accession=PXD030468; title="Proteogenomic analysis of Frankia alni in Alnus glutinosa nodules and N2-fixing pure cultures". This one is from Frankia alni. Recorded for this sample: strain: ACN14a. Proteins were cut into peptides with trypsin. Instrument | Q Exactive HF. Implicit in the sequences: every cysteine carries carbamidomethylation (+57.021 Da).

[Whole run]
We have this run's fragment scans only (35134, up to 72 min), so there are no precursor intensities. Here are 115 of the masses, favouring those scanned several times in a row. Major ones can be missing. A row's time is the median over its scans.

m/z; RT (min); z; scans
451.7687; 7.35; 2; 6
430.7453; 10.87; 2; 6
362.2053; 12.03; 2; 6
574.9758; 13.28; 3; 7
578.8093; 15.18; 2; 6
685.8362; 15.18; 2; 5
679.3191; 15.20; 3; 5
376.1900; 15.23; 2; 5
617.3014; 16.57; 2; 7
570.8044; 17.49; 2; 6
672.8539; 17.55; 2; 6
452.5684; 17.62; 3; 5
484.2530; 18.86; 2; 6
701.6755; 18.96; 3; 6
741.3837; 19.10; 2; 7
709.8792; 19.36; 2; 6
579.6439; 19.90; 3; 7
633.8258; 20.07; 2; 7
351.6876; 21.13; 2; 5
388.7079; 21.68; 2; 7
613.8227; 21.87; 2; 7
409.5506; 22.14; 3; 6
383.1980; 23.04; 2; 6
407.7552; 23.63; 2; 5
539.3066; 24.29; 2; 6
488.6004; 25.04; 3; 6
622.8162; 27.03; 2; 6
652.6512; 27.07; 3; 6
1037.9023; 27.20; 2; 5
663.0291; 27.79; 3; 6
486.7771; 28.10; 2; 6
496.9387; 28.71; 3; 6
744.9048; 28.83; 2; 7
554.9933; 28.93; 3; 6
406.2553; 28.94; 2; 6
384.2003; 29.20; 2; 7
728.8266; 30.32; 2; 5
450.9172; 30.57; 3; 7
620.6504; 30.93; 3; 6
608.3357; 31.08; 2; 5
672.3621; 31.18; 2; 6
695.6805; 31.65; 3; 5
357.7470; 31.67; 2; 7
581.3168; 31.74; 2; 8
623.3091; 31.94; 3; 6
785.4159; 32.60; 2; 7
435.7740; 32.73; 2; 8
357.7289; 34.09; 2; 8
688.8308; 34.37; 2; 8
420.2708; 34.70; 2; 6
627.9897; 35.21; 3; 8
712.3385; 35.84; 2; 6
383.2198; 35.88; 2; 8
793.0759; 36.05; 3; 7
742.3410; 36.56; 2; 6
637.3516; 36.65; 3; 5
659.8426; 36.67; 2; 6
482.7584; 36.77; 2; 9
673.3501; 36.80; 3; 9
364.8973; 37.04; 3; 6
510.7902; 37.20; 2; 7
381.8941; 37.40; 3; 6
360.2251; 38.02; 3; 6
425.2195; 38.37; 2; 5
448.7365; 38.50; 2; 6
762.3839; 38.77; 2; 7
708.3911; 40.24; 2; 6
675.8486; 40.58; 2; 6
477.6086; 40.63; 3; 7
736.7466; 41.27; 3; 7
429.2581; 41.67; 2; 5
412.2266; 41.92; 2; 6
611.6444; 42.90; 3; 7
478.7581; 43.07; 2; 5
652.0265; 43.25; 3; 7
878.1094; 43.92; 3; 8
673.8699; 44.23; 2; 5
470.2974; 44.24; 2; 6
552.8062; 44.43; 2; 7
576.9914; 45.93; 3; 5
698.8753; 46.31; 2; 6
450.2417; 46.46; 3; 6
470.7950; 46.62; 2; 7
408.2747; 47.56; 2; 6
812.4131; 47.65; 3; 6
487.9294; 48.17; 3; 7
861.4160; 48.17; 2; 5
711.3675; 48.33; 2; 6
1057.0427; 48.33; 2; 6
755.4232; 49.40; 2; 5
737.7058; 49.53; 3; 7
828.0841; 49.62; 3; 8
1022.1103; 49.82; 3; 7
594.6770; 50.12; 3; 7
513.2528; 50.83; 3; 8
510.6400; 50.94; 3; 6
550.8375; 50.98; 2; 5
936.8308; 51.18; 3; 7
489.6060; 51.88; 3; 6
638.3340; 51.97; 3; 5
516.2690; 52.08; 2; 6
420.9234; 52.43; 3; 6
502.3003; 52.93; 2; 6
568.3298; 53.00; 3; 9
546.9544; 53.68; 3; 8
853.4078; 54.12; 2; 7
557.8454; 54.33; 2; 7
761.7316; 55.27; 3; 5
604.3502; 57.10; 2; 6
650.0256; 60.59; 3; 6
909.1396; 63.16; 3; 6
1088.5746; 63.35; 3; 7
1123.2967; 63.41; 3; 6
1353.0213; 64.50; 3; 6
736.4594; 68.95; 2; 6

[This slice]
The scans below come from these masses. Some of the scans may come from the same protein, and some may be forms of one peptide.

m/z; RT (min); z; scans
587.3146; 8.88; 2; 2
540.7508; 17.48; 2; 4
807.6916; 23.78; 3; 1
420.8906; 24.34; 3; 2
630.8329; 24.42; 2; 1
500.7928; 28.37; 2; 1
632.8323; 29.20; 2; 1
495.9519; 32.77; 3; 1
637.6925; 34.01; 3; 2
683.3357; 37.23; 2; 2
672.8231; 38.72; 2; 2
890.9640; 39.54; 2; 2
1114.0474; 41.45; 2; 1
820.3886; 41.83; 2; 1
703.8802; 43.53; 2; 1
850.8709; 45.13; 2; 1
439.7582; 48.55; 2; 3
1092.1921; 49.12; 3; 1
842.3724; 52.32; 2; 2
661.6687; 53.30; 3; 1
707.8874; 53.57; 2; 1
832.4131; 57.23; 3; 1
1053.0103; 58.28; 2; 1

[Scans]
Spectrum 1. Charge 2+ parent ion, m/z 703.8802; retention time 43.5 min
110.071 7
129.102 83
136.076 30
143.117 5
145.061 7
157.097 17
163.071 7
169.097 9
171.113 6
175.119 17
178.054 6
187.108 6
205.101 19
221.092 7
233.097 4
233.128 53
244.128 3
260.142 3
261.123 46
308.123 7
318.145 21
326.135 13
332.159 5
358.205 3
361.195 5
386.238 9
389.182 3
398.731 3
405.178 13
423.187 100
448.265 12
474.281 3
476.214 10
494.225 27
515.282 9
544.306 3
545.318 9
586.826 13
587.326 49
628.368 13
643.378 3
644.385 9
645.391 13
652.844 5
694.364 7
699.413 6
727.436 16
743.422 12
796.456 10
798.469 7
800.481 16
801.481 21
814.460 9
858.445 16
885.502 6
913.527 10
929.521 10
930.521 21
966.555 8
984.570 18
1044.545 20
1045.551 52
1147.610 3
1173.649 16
Sequences that fit:
1) SAKVEIVSVAPYGS: 99%
Ions assigned: y(2) +GS at 163.071 | y(3) +Y at 326.135 | y(4) +P at 423.187 | y(5) +A at 494.225 | b(4) at 386.238 | b(5) +E at 515.282 | b(6) +I at 628.368 | b(7) +V at 727.436 | b(8) +S at 814.460 | b(9) +V at 913.527 | b(10) +A at 984.570 | y(2)-H2O at 145.061 | y(3)-H2O at 308.123 | y(4)-H2O at 405.178 | y(5)-H2O at 476.214 | b(8)-H2O at 796.456 | b(8)-H2O++ at 398.731 | b(9)-H2O++ at 448.265 | b(10)-H2O at 966.555 | internal PYG at 318.145 | internal APY at 332.159 | internal APYG at 389.182 | imm. Y at 136.076

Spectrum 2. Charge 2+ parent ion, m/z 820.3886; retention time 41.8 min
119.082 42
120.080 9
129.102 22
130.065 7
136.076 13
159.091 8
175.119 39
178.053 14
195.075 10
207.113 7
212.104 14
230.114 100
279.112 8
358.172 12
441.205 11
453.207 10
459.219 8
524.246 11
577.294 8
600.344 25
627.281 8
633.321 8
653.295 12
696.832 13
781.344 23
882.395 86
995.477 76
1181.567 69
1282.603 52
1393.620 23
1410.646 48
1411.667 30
Sequences that fit:
1) TQQTWLTQEAYDR: 99%
Ions assigned: y(1) +R at 175.119 | y(3) +YD at 453.207 | y(4) +A at 524.246 | y(5) +E at 653.295 | y(6) +Q at 781.344 | y(7) +T at 882.395 | y(8) +L at 995.477 | y(9) +W at 1181.567 | y(10) +T at 1282.603 | b(2) +TQ at 230.114 | b(3) +Q at 358.172 | b(4) +T at 459.219 | y(11)-H2O++ at 696.832 | b(2)-H2O at 212.104 | b(4)-H2O at 441.205 | b(5)-H2O at 627.281 | imm. Y at 136.076 | imm. W at 159.091

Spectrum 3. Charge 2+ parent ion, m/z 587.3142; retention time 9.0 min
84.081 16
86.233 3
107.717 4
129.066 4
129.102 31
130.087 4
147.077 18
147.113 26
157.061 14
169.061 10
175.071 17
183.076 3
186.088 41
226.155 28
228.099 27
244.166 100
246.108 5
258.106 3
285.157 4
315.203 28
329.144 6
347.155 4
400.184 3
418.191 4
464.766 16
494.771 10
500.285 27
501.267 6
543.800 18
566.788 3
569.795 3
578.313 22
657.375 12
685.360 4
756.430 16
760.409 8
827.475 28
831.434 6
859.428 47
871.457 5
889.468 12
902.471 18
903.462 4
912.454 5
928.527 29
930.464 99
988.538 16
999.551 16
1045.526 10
Sequences that fit:
1) SSATAVRGEAPK: 99%
Ions assigned: y(1) +K at 147.113 | y(2) +P at 244.166 | y(3) +A at 315.203 | y(5) +GE at 501.267 | y(6) +R at 657.375 | y(7) +V at 756.430 | y(8) +A at 827.475 | y(9) +T at 928.527 | y(9)++ at 464.766 | y(10) +A at 999.551 | y(10)++ at 500.285 | y(11)++ +S at 543.800 | b(2) +SS at 175.071 | b(3) +A at 246.108 | b(4) +T at 347.155 | b(5) +A at 418.191 | b(9) at 859.428 | b(10) +A at 930.464 | y(1)-H2O at 129.102 | y(1)-NH3 at 130.087 | y(2)-H2O at 226.155 | b(2)-H2O at 157.061 | b(3)-H2O at 228.099 | b(4)-H2O at 329.144 | b(5)-H2O at 400.184 | b(10)-H2O at 912.454 | a(2) at 147.077 | a(9) at 831.434 | a(10) at 902.471 | precursor-H2O++ at 578.313 | imm. K-NH3 at 84.081

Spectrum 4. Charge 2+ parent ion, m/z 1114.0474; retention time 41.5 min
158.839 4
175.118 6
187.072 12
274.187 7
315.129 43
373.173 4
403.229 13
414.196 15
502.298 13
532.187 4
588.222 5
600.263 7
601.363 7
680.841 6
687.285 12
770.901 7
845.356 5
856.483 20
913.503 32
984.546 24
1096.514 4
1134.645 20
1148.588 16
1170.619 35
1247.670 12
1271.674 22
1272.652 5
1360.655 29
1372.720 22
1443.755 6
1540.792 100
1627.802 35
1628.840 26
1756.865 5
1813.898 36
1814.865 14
Sequences that fit:
1) DAQVGESPATTGEAGPGTVVEVR: 99%
Ions assigned: y(1) +R at 175.118 | y(2) +V at 274.187 | y(3) +E at 403.229 | y(4) +V at 502.298 | y(5) +V at 601.363 | y(8) +PGT at 856.483 | y(9) +G at 913.503 | y(10) +A at 984.546 | y(12) +GE at 1170.619 | y(13) +T at 1271.674 | y(14) +T at 1372.720 | y(15) +A at 1443.755 | y(16) +P at 1540.792 | y(16)++ at 770.901 | y(17) +S at 1627.802 | y(18) +E at 1756.865 | y(19) +G at 1813.898 | b(2) +DA at 187.072 | b(3) +Q at 315.129 | b(4) +V at 414.196 | b(6) +GE at 600.263 | b(7) +S at 687.285 | internal VGES at 373.173

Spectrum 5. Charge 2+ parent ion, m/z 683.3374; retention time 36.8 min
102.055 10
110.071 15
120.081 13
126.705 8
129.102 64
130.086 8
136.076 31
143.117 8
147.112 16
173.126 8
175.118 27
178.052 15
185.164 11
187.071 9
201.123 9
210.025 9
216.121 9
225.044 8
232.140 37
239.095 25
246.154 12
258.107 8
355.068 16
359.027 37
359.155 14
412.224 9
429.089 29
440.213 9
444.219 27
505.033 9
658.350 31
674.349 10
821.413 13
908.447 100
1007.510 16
Sequences that fit:
1) AGETVSYTLPN[Deamidated]GR: 99%
Ions assigned: y(1) +R at 175.118 | y(2) +G at 232.140 | y(4) +PN[Deamidated] at 444.219 | y(6) +TL at 658.350 | y(7) +Y at 821.413 | y(8) +S at 908.447 | y(9) +V at 1007.510 | b(3) +AGE at 258.107 | b(4) +T at 359.155 | b(5)-H2O at 440.213 | internal TV-CO at 173.126 | internal GE at 187.071 | internal TV at 201.123 | imm. E at 102.055 | imm. Y at 136.076

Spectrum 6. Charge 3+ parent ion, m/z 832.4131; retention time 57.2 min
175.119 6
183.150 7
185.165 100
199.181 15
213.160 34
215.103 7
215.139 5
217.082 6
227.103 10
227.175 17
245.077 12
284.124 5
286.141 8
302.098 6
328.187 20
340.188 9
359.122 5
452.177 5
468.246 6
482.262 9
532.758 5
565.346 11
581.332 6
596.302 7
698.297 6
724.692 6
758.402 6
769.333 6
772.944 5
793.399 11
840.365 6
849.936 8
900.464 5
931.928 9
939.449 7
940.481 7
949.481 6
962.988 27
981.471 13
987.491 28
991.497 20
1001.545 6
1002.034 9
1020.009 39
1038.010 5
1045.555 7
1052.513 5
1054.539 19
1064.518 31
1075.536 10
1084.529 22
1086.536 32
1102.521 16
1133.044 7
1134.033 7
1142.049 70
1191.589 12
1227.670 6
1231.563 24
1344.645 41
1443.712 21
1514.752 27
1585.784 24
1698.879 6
Sequences that fit:
1) IVDEGGPELAAVLEDSGYDRYVK: 99%
Ions assigned: y(4) at 565.346 | y(7) +GYD at 900.464 | y(8) +S at 987.491 | y(9) +D at 1102.521 | y(10) +E at 1231.563 | y(11) +L at 1344.645 | y(12) +V at 1443.712 | y(13) +A at 1514.752 | y(14) +A at 1585.784 | y(14)++ at 793.399 | y(15) +L at 1698.879 | y(15)++ at 849.936 | y(17)++ +PE at 962.988 | y(18)++ +G at 991.497 | y(19)++ +G at 1020.009 | y(20)++ +E at 1084.529 | y(21)++ +D at 1142.049 | y(22)++ +V at 1191.589 | b(2) +IV at 213.160 | b(3) +D at 328.187 | y(20)-H2O++ at 1075.536 | y(21)-H2O++ at 1133.044 | a(2) at 185.165 | internal VD at 215.103 | internal DE-CO at 217.082 | internal PE at 227.103 | internal DE at 245.077 | internal GPE at 284.124 | internal DEG at 302.098 | internal PEL at 340.188 | internal DEGG at 359.122 | internal PELAA at 482.262 | internal PELAAV at 581.332

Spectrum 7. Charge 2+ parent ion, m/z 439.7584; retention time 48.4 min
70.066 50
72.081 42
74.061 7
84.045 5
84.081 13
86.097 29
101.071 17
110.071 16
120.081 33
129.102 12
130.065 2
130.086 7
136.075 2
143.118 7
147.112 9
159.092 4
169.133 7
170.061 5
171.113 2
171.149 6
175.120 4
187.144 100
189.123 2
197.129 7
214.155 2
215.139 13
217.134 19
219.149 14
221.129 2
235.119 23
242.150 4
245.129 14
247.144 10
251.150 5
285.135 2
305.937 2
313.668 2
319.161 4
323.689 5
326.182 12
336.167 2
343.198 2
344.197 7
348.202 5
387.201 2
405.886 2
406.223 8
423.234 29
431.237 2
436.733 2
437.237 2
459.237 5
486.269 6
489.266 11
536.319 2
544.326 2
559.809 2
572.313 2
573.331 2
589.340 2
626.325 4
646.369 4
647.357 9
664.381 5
Sequences that fit:
1) TLQLPHLG: 98%
Ions assigned: y(2) +LG at 189.123 | y(3) +H at 326.182 | y(4) +P at 423.234 | y(5) +L at 536.319 | y(6) +Q at 664.381 | b(2) +TL at 215.139 | b(3) +Q at 343.198 | y(2)-H2O at 171.113 | y(6)-NH3 at 647.357 | b(2)-H2O at 197.129 | a(1) at 74.061 | a(2) at 187.144 | internal LQ-CO at 214.155 | internal PH at 235.119 | internal LQ at 242.150 | internal HL at 251.150 | internal LPH at 348.202 | imm. P at 70.066 | imm. Q-NH3 at 84.045 | imm. L/I at 86.097 | imm. Q at 101.071 | imm. H at 110.071

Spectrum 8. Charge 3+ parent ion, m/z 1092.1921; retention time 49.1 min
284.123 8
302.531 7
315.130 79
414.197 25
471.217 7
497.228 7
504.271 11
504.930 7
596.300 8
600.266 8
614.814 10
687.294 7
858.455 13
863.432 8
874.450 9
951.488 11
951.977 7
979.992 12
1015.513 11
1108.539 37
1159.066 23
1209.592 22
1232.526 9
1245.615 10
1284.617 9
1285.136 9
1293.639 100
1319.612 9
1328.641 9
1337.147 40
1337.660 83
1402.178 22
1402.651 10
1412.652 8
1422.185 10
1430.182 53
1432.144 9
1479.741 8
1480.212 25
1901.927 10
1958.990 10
Sequences that fit:
1) DAQVGESPATTGEAGPGTVVEVRFPGEQETEK via the M+2 peak: 90%
Ions assigned: y(15)++ at 874.450 | y(17) +PG at 1901.927 | y(17)++ at 951.488 | y(18) +G at 1958.990 | y(18)++ at 979.992 | y(19)++ +A at 1015.513 | y(21)++ +GE at 1108.539 | y(22)++ +T at 1159.066 | y(23)++ +T at 1209.592 | y(25)++ +PA at 1293.639 | y(26)++ +S at 1337.147 | y(28)++ +GE at 1430.182 | y(29)++ +V at 1479.741 | b(3) +DAQ at 315.130 | b(4) +V at 414.197 | b(5) +G at 471.217 | b(6) +E at 600.266 | b(7) +S at 687.294 | y(25)-H2O++ at 1284.617 | y(25)-NH3++ at 1285.136 | y(26)-NH3++ at 1328.641 | internal PGE at 284.123 | y(26)++ isotope at 1337.660

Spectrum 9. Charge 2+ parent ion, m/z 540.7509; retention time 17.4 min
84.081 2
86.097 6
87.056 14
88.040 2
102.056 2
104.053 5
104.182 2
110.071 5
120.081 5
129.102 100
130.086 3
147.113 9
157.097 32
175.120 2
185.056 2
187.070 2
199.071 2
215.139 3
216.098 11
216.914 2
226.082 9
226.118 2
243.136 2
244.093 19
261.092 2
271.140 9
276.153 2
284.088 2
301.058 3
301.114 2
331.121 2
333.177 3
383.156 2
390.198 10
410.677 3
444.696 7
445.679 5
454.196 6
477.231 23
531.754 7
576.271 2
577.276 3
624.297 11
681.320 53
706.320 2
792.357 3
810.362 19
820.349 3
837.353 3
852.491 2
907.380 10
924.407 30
Sequences that fit:
1) GVNEGFSGGEK: 99%
Ions assigned: y(1) +K at 147.113 | y(2) +E at 276.153 | y(3) +G at 333.177 | y(4) +G at 390.198 | y(5) +S at 477.231 | y(6) +F at 624.297 | y(7) +G at 681.320 | y(8) +E at 810.362 | y(9) +N at 924.407 | b(2) +GV at 157.097 | b(3) +N at 271.140 | y(1)-NH3 at 130.086 | y(8)-H2O at 792.357 | y(9)-NH3 at 907.380 | y(9)-NH3++ at 454.196 | b(4)-NH3 at 383.156 | a(2) at 129.102 | internal EG at 187.070 | internal NE-CO at 216.098 | internal NE-H2O at 226.082 | internal NE at 244.093 | internal NEG at 301.114 | imm. K-NH3 at 84.081 | imm. N at 87.056 | imm. E at 102.056 | imm. F at 120.081

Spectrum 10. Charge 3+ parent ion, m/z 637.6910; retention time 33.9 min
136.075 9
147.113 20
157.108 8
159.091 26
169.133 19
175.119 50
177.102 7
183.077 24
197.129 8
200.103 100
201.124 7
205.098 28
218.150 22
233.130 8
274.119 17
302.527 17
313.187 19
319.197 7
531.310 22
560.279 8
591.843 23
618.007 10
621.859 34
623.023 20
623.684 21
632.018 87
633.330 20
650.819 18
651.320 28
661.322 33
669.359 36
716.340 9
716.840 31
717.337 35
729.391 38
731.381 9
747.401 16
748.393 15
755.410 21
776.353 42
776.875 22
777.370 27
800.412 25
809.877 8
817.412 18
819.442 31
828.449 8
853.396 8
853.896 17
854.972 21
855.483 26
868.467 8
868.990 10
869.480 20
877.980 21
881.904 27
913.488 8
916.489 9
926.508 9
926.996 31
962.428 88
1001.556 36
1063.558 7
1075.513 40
Sequences that fit:
1) RVAVNEMLIRPTEQVR: 99%
Ions assigned: y(1) +R at 175.119 | y(6) at 729.391 | y(10)++ at 621.859 | y(14)++ at 828.449 | y(15)++ +V at 877.980 | b(6) at 669.359 | b(7) +M at 800.412 | b(8) +L at 913.488 | b(10)++ +IR at 591.843 | b(13)++ +PTE at 755.410 | b(14)++ +Q at 819.442 | b(15)++ +V at 868.990 | y(1)-H2O at 157.108 | y(7)-NH3 at 868.467 | y(15)-NH3++ at 869.480 | precursor-NH3+++ at 632.018

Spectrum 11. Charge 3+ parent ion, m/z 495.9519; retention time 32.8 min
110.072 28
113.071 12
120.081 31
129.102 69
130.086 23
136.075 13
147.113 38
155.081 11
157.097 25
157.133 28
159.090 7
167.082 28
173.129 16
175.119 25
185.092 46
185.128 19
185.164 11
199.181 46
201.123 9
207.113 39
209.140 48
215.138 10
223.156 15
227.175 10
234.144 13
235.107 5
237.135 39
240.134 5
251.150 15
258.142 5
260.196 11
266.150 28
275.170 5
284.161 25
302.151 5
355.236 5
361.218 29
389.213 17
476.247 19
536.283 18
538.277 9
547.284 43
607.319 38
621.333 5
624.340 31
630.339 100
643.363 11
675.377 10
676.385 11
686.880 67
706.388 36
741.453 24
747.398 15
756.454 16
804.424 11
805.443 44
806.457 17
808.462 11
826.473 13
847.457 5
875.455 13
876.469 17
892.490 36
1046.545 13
Sequences that fit:
1) LLGRPTTSLADSVR: 99%
Ions assigned: y(1) +R at 175.119 | y(3) +SV at 361.218 | y(4) +D at 476.247 | y(5) +A at 547.284 | y(7) +SL at 747.398 | y(10) +PTT at 1046.545 | y(12)++ +GR at 630.339 | y(13)++ +L at 686.880 | b(2) +LL at 227.175 | b(8) at 826.473 | y(12)-H2O++ at 621.333 | b(8)-H2O at 808.462 | a(2) at 199.181

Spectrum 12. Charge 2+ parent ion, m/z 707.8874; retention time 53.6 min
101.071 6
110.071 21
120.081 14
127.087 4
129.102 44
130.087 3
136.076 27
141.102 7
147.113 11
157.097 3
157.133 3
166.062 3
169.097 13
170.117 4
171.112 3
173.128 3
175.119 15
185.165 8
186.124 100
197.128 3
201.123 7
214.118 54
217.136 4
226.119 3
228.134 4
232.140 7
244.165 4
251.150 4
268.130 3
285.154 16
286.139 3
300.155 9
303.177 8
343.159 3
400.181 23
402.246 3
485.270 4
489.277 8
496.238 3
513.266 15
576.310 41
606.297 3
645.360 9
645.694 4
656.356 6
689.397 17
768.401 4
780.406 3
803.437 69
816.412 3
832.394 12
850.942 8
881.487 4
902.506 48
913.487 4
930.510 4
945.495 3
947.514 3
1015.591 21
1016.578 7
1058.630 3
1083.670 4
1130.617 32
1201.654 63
Sequences that fit:
1) NVADLVNISSVAGR: 99%
Ions assigned: y(1) +R at 175.119 | y(2) +G at 232.140 | y(3) +A at 303.177 | y(4) +V at 402.246 | y(5) +S at 489.277 | y(6) +S at 576.310 | y(7) +I at 689.397 | y(8) +N at 803.437 | y(9) +V at 902.506 | y(10) +L at 1015.591 | y(11) +D at 1130.617 | y(12) +A at 1201.654 | b(2) +NV at 214.118 | b(3) +A at 285.154 | b(4) +D at 400.181 | b(5) +L at 513.266 | b(3)-NH3 at 268.130 | b(5)-NH3 at 496.238 | a(2) at 186.124 | a(5) at 485.270 | internal VA at 171.112 | internal IS-CO at 173.128 | internal IS at 201.123 | internal NI at 228.134 | internal VAD at 286.139 | internal ADL at 300.155

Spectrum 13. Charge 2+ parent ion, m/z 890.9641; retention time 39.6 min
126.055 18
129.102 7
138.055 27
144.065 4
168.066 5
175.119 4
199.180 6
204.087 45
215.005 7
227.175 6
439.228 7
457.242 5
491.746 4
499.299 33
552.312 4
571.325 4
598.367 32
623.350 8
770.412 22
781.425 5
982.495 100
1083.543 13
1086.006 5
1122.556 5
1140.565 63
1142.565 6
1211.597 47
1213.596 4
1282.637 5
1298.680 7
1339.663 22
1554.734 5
Sequences that fit:
1) LLGSAGAAGTPDGDVPAGVR: 99%
Ions assigned: y(1) +R at 175.119 | y(5) at 499.299 | y(6) +V at 598.367 | y(8) +GD at 770.412 | y(10) +PD at 982.495 | y(10)++ at 491.746 | y(11) +T at 1083.543 | y(12) +G at 1140.565 | y(13) +A at 1211.597 | y(15) +GA at 1339.663 | b(2) +LL at 227.175 | b(15) at 1282.637 | y(12)-H2O at 1122.556 | b(7)-H2O at 552.312 | b(8)-H2O at 623.350 | b(10)-H2O at 781.425 | a(2) at 199.180

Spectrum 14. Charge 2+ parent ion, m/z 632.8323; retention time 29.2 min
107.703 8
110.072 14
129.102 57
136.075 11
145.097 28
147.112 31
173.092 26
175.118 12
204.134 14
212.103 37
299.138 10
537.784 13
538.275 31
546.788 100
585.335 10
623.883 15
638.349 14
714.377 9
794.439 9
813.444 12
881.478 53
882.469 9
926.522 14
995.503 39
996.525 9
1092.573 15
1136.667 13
Sequences that fit:
1) ATPNSGVYNLTK: 99%
Ions assigned: y(1) +K at 147.112 | y(5) at 638.349 | y(7) +GV at 794.439 | y(8) +S at 881.478 | y(9) +N at 995.503 | y(10) +P at 1092.573 | y(10)++ at 546.788 | b(2) +AT at 173.092 | y(1)-H2O at 129.102 | y(10)-H2O++ at 537.784 | y(10)-NH3++ at 538.275 | a(2) at 145.097 | internal PN at 212.103 | imm. Y at 136.075

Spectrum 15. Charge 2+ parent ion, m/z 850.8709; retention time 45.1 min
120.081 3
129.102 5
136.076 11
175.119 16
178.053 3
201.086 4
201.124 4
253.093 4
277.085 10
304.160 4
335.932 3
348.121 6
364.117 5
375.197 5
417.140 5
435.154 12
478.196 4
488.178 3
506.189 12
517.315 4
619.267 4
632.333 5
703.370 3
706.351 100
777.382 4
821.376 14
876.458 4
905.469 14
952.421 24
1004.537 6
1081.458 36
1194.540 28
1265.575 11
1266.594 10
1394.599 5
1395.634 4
Sequences that fit:
1) ASM[Oxidation]EALEMDPSFAER via the M+1 peak: 99%
Ions assigned: y(1) +R at 175.119 | y(2) +E at 304.160 | y(3) +A at 375.197 | y(6) +PSF at 706.351 | y(7) +D at 821.376 | y(8) +M at 952.421 | y(9) +E at 1081.458 | y(10) +L at 1194.540 | y(11) +A at 1265.575 | b(4) at 435.154 | b(5) +A at 506.189 | b(6) +L at 619.267 | b(4)-H2O at 417.140 | b(5)-H2O at 488.178 | a(5) at 478.196 | internal EA at 201.086 | internal M[Oxidation]E at 277.085 | internal M[Oxidation]EA at 348.121 | internal SM[Oxidation]E at 364.117 | imm. F at 120.081

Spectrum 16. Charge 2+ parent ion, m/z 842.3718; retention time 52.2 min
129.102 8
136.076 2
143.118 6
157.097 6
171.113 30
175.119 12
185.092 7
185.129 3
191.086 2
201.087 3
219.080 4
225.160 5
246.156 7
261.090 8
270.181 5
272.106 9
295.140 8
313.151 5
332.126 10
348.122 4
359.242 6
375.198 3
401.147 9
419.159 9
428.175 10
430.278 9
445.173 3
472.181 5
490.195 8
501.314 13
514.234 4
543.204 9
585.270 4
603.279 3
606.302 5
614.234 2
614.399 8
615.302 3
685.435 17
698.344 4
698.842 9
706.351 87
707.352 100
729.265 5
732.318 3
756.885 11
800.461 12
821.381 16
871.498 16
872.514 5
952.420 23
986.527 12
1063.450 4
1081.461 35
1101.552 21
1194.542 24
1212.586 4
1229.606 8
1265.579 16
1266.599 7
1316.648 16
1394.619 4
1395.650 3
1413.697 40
Sequences that fit:
1) ASMEALEMDPSFAER: 99%
Ions assigned: y(1) +R at 175.119 | y(3) +AE at 375.198 | y(6) +PSF at 706.351 | y(7) +D at 821.381 | y(8) +M at 952.420 | y(9) +E at 1081.461 | y(10) +L at 1194.542 | y(11) +A at 1265.579 | y(12) +E at 1394.619 | b(4) at 419.159 | b(5) +A at 490.195 | b(6) +L at 603.279 | b(7) +E at 732.318 | y(9)-H2O at 1063.450 | b(3)-H2O at 272.106 | b(4)-H2O at 401.147 | b(5)-H2O at 472.181 | b(6)-H2O at 585.270 | internal MEA at 332.126 | internal SME at 348.122
Apparently also in the isolation window: VAVPSQDDADALAAIAR [z=2] - b(2) at 171.113 | y(2) at 246.156 | b(3) at 270.181 | y(3) at 359.242 | y(4) at 430.278 | y(5) at 501.314 | y(6) at 614.399 | y(7) at 685.435 | y(8) at 800.461 | y(9) at 871.498 | y(10) at 986.527 | y(11) at 1101.552 | y(12) at 1229.606 | y(13) at 1316.648 | y(14) at 1413.697

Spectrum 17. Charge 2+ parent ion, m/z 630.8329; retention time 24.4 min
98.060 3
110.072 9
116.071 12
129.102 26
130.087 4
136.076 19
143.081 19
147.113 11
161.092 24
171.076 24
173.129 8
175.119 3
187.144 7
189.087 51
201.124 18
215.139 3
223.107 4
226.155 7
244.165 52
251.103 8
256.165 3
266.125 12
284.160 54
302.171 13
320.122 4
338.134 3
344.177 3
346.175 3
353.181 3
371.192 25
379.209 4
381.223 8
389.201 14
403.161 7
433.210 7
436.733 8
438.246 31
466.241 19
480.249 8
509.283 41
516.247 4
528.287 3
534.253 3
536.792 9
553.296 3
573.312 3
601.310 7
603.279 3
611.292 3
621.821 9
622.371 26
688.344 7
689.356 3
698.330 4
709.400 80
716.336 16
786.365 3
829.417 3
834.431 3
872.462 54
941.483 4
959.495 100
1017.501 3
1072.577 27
Sequences that fit:
1) STLSYSIAGHPK: 99%
Ions assigned: y(1) +K at 147.113 | y(2) +P at 244.165 | y(3) +H at 381.223 | y(4) +G at 438.246 | y(5) +A at 509.283 | y(6) +I at 622.371 | y(7) +S at 709.400 | y(8) +Y at 872.462 | y(8)++ at 436.733 | y(9) +S at 959.495 | y(9)++ at 480.249 | y(10) +L at 1072.577 | y(10)++ at 536.792 | b(2) +ST at 189.087 | b(3) +L at 302.171 | b(4) +S at 389.201 | b(10) at 1017.501 | y(1)-H2O at 129.102 | y(1)-NH3 at 130.087 | y(2)-H2O at 226.155 | y(9)-H2O at 941.483 | b(2)-H2O at 171.076 | b(3)-H2O at 284.160 | b(4)-H2O at 371.192 | b(5)-H2O at 534.253 | a(2) at 161.092 | precursor-H2O++ at 621.821 | internal LS-CO at 173.129 | internal TL-CO at 187.144 | internal LS at 201.124 | internal TL at 215.139 | internal SY-CO at 223.107 | internal SY at 251.103 | internal AGH at 266.125 | internal SYS-H2O at 320.122 | internal SYS at 338.134 | internal IAGH at 379.209 | imm. H at 110.072 | imm. Y at 136.076

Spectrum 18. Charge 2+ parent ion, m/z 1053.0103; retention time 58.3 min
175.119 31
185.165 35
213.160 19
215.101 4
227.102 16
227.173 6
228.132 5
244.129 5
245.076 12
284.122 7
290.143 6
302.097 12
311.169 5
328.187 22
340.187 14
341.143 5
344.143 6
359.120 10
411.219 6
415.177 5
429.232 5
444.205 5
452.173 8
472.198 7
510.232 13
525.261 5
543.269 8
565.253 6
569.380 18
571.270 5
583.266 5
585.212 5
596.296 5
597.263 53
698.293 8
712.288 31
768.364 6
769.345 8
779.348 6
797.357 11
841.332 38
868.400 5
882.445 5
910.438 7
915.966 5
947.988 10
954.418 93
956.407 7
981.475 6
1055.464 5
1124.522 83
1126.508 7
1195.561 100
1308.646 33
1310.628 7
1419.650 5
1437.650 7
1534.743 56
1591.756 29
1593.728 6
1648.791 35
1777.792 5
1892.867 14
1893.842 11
Against scan 6, the neutral mass is about 390.21 Da lighter. Shared peaks include scan 6's b(2) and b(3). Moved by the same mass: that scan's y(10) to 841.332 (y(7) here), y(11) to 954.418 (y(8) here), y(13) to 1124.522 (y(10) here), y(14) to 1195.561 (y(11) here), y(15) to 1308.646 (y(12) here).
Sequences that fit:
1) IVDEGGPELAAVLEDSGYDR: 99%
Ions assigned: y(1) +R at 175.119 | y(2) +D at 290.143 | y(4) +GY at 510.232 | y(5) +S at 597.263 | y(6) +D at 712.288 | y(7) +E at 841.332 | y(8) +L at 954.418 | y(10) +AV at 1124.522 | y(11) +A at 1195.561 | y(12) +L at 1308.646 | y(14) +PE at 1534.743 | y(15) +G at 1591.756 | y(16) +G at 1648.791 | y(18) +DE at 1892.867 | b(2) +IV at 213.160 | b(3) +D at 328.187 | b(6) +EGG at 571.270 | b(8) +PE at 797.357 | b(9) +L at 910.438 | b(10) +A at 981.475 | b(8)-H2O at 779.348 | a(2) at 185.165 | internal VD at 215.101 | internal PE at 227.102 | internal DE at 245.076 | internal GPE at 284.122 | internal DEG at 302.097 | internal PEL at 340.187 | internal EGGP at 341.143 | internal VDE at 344.143 | internal DEGG at 359.120

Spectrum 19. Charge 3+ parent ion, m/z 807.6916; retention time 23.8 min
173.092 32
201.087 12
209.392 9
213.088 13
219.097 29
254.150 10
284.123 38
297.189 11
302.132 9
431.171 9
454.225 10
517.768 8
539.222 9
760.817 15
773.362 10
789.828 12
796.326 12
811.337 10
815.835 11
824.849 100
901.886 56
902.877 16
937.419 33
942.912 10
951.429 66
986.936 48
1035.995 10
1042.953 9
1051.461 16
Sequences that fit:
1) GAGDHTAADQTAADHTGAPGVAETAE: 90%
Ions assigned: y(2) +AE at 219.097 | y(8) at 773.362 | b(6) at 539.222 | b(9) +AAD at 796.326 | b(16)++ at 760.817 | b(18)++ +GA at 824.849 | b(20)++ +PG at 901.886 | b(21)++ +V at 951.429 | b(22)++ +A at 986.936 | b(23)++ +E at 1051.461 | y(2)-H2O at 201.087 | y(3)-H2O at 302.132 | y(4)-H2O at 431.171 | b(18)-H2O++ at 815.835 | b(21)-NH3++ at 942.912 | b(23)-NH3++ at 1042.953 | internal TA at 173.092 | internal PGV at 254.150

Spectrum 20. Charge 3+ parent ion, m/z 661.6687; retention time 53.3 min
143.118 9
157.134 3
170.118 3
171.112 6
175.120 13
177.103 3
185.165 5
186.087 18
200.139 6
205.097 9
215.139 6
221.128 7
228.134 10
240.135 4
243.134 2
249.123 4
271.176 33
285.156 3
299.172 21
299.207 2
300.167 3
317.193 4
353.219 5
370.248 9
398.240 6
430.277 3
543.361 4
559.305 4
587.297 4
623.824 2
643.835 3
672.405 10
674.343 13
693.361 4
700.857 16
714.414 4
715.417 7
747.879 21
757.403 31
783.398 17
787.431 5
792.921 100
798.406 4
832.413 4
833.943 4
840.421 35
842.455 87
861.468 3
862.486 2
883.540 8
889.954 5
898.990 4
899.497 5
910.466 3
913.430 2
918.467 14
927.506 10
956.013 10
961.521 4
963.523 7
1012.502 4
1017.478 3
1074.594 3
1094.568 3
Sequences that fit:
1) FGVNAFTESLRQEVTER: 99%
Ions assigned: y(1) +R at 175.120 | y(9)++ at 559.305 | y(10)++ +E at 623.824 | y(11)++ +T at 674.343 | y(12)++ +F at 747.879 | y(13)++ +A at 783.398 | y(15)++ +VN at 889.954 | y(16)++ +G at 918.467 | b(2) +FG at 205.097 | b(15)++ at 840.421 | a(2) at 177.103 | internal VNA at 285.156
Apparently also in the isolation window: AGGLVAINLRDDDELIAAR [z=3] - b(3) at 186.087 | b(4) at 299.172 | y(3) at 317.193 | b(5) at 398.240 | y(4) at 430.277 | y(5) at 543.361 | y(6) at 672.405 | y(7) at 787.431 | y(9) at 1017.478

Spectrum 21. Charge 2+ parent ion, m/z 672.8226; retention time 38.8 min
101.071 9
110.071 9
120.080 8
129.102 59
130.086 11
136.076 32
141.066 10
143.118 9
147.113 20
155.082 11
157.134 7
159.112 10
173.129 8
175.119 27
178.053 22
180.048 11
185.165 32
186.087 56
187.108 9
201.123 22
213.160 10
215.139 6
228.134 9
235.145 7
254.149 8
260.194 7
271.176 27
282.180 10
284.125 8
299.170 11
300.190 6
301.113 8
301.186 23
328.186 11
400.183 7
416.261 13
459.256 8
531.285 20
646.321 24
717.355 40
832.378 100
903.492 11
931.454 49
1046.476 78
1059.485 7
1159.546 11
Sequences that fit:
1) GGALDVDADDLQR: 99%
Ions assigned: y(1) +R at 175.119 | y(3) +LQ at 416.261 | y(4) +D at 531.285 | y(5) +D at 646.321 | y(6) +A at 717.355 | y(7) +D at 832.378 | y(8) +V at 931.454 | y(9) +D at 1046.476 | y(10) +L at 1159.546 | b(3) +GGA at 186.087 | b(4) +L at 299.170 | a(4) at 271.176 | internal LDV at 328.186 | imm. Q at 101.071

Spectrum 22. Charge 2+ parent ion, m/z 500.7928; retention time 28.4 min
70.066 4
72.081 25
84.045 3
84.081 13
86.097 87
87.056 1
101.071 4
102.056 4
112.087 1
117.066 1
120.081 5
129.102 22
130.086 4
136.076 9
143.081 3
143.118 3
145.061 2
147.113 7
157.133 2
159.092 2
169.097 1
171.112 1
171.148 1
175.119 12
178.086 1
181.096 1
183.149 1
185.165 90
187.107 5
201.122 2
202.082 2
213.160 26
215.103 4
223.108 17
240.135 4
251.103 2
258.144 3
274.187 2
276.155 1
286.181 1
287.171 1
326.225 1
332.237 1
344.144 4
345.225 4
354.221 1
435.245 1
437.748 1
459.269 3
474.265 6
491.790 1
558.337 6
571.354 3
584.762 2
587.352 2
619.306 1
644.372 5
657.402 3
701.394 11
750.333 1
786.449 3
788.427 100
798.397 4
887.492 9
Sequences that fit:
1) IVSGGIEAVR: 99%
Ions assigned: y(1) +R at 175.119 | y(2) +V at 274.187 | y(3) +A at 345.225 | y(4) +E at 474.265 | y(5) +I at 587.352 | y(6) +G at 644.372 | y(7) +G at 701.394 | y(8) +S at 788.427 | y(9) +V at 887.492 | b(2) +IV at 213.160 | y(9)-H2O++ at 435.245 | a(2) at 185.165 | precursor-H2O++ at 491.790 | internal SG-CO at 117.066 | internal GI-CO at 143.118 | internal SG at 145.061 | internal VS-H2O at 169.097 | internal GI at 171.112 | internal VS at 187.107 | internal SGG at 202.082 | imm. V at 72.081 | imm. E-H2O at 84.045 | imm. L/I at 86.097 | imm. E at 102.056 | imm. R-NH3 at 112.087

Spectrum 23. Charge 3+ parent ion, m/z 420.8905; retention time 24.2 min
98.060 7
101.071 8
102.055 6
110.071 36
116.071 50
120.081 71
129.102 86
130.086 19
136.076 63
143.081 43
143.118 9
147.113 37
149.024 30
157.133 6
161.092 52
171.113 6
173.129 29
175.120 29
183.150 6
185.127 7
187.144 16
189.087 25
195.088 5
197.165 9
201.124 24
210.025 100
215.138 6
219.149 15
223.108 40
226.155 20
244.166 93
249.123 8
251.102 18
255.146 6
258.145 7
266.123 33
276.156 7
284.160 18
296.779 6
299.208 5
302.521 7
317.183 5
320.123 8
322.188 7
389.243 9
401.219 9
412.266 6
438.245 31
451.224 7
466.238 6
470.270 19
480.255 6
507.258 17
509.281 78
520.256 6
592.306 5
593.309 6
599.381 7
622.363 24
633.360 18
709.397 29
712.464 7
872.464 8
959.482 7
The same neutral mass as scan 17, at another charge and at about the same time. Recurring here: scan 17's y(2), y(4), y(5), y(6), y(7), y(8), y(9) and y(9)++.
Sequences that fit:
1) STLSYSIAGHPK: 99%
Ions assigned: y(1) +K at 147.113 | y(2) +P at 244.166 | y(4) +GH at 438.245 | y(5) +A at 509.281 | y(5)++ at 255.146 | y(6) +I at 622.363 | y(7) +S at 709.397 | y(8) +Y at 872.464 | y(9) +S at 959.482 | y(9)++ at 480.255 | b(2) +ST at 189.087 | y(1)-H2O at 129.102 | y(1)-NH3 at 130.086 | y(2)-H2O at 226.155 | b(3)-H2O at 284.160 | a(2) at 161.092 | internal AGH at 266.123 | imm. H at 110.071 | imm. Y at 136.076

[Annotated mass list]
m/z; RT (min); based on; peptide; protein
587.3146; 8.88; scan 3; SSATAVRGEAPK; sufC
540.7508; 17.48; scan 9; GVNEGFSGGEK; sufC
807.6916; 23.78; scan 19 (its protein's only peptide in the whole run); GAGDHTAADQTAADHTGAPGVAETAE; moaB (rests on one peptide)
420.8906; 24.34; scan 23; STLSYSIAGHPK; sufC
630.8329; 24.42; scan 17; STLSYSIAGHPK; sufC
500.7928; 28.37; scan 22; IVSGGIEAVR; sufC
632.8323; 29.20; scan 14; ATPNSGVYNLTK; cad
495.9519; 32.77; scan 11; LLGRPTTSLADSVR; Oxidoreductase (Q0RAX2)
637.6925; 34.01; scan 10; RVAVNEMLIRPTEQVR; cad
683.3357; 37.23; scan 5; AGETVSYTLPN[Deamidated]GR; greA
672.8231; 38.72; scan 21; GGALDVDADDLQR; Oxidoreductase (Q0RAX2)
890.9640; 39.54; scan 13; LLGSAGAAGTPDGDVPAGVR; TIGR03089 family protein (Q0RRD5)
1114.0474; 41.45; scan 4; DAQVGESPATTGEAGPGTVVEVR; greA
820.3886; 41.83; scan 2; TQQTWLTQEAYDR; greA
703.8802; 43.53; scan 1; SAKVEIVSVAPYGS; greA
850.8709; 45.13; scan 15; ASM[Oxidation]EALEMDPSFAER via the M+1 peak; sufC
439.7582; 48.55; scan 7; TLQLPHLG; TIGR03089 family protein (Q0RRD5)
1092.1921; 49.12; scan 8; DAQVGESPATTGEAGPGTVVEVRFPGEQETEK via the M+2 peak; greA
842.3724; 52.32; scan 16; ASMEALEMDPSFAER; sufC
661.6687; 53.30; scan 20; FGVNAFTESLRQEVTER; cad
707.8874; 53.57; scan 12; NVADLVNISSVAGR; cad
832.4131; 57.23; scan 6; IVDEGGPELAAVLEDSGYDRYVK; sufC
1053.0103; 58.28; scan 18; IVDEGGPELAAVLEDSGYDR; sufC

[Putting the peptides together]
- Scans 1, 2, 4, 5 and 8: 5 peptides of Transcription elongation factor GreA (greA, Q0RCI8). These scans cover residues 5-17, 75-106 and 137-163 of its 163 residues.
- Scans 3, 6, 9, 15, 16, 17, 18, 22 and 23: 7 peptides of Transport protein associated with Fe-S cluster assembly ATP-binding component (sufC, Q0RH32). These scans cover residues 44-55, 104-115, 125-150, 182-191 and 224-246 of its 260 residues.
- Scans 7 and 13: 2 peptides of TIGR03089 family protein (FRAAL1224, Q0RRD5). These scans cover residues 14-33 and 306-313 of its 313 residues.
- Scans 10, 12, 14 and 20: 4 peptides of Clavaldehyde dehydrogenase (cad, Q0RGK7). These scans cover residues 136-149, 151-179 and 235-250 of its 250 residues.
- Scans 11 and 21: 2 peptides of Oxidoreductase (FRAAL6795, Q0RAX2). These scans cover residues 255-281 of its 285 residues.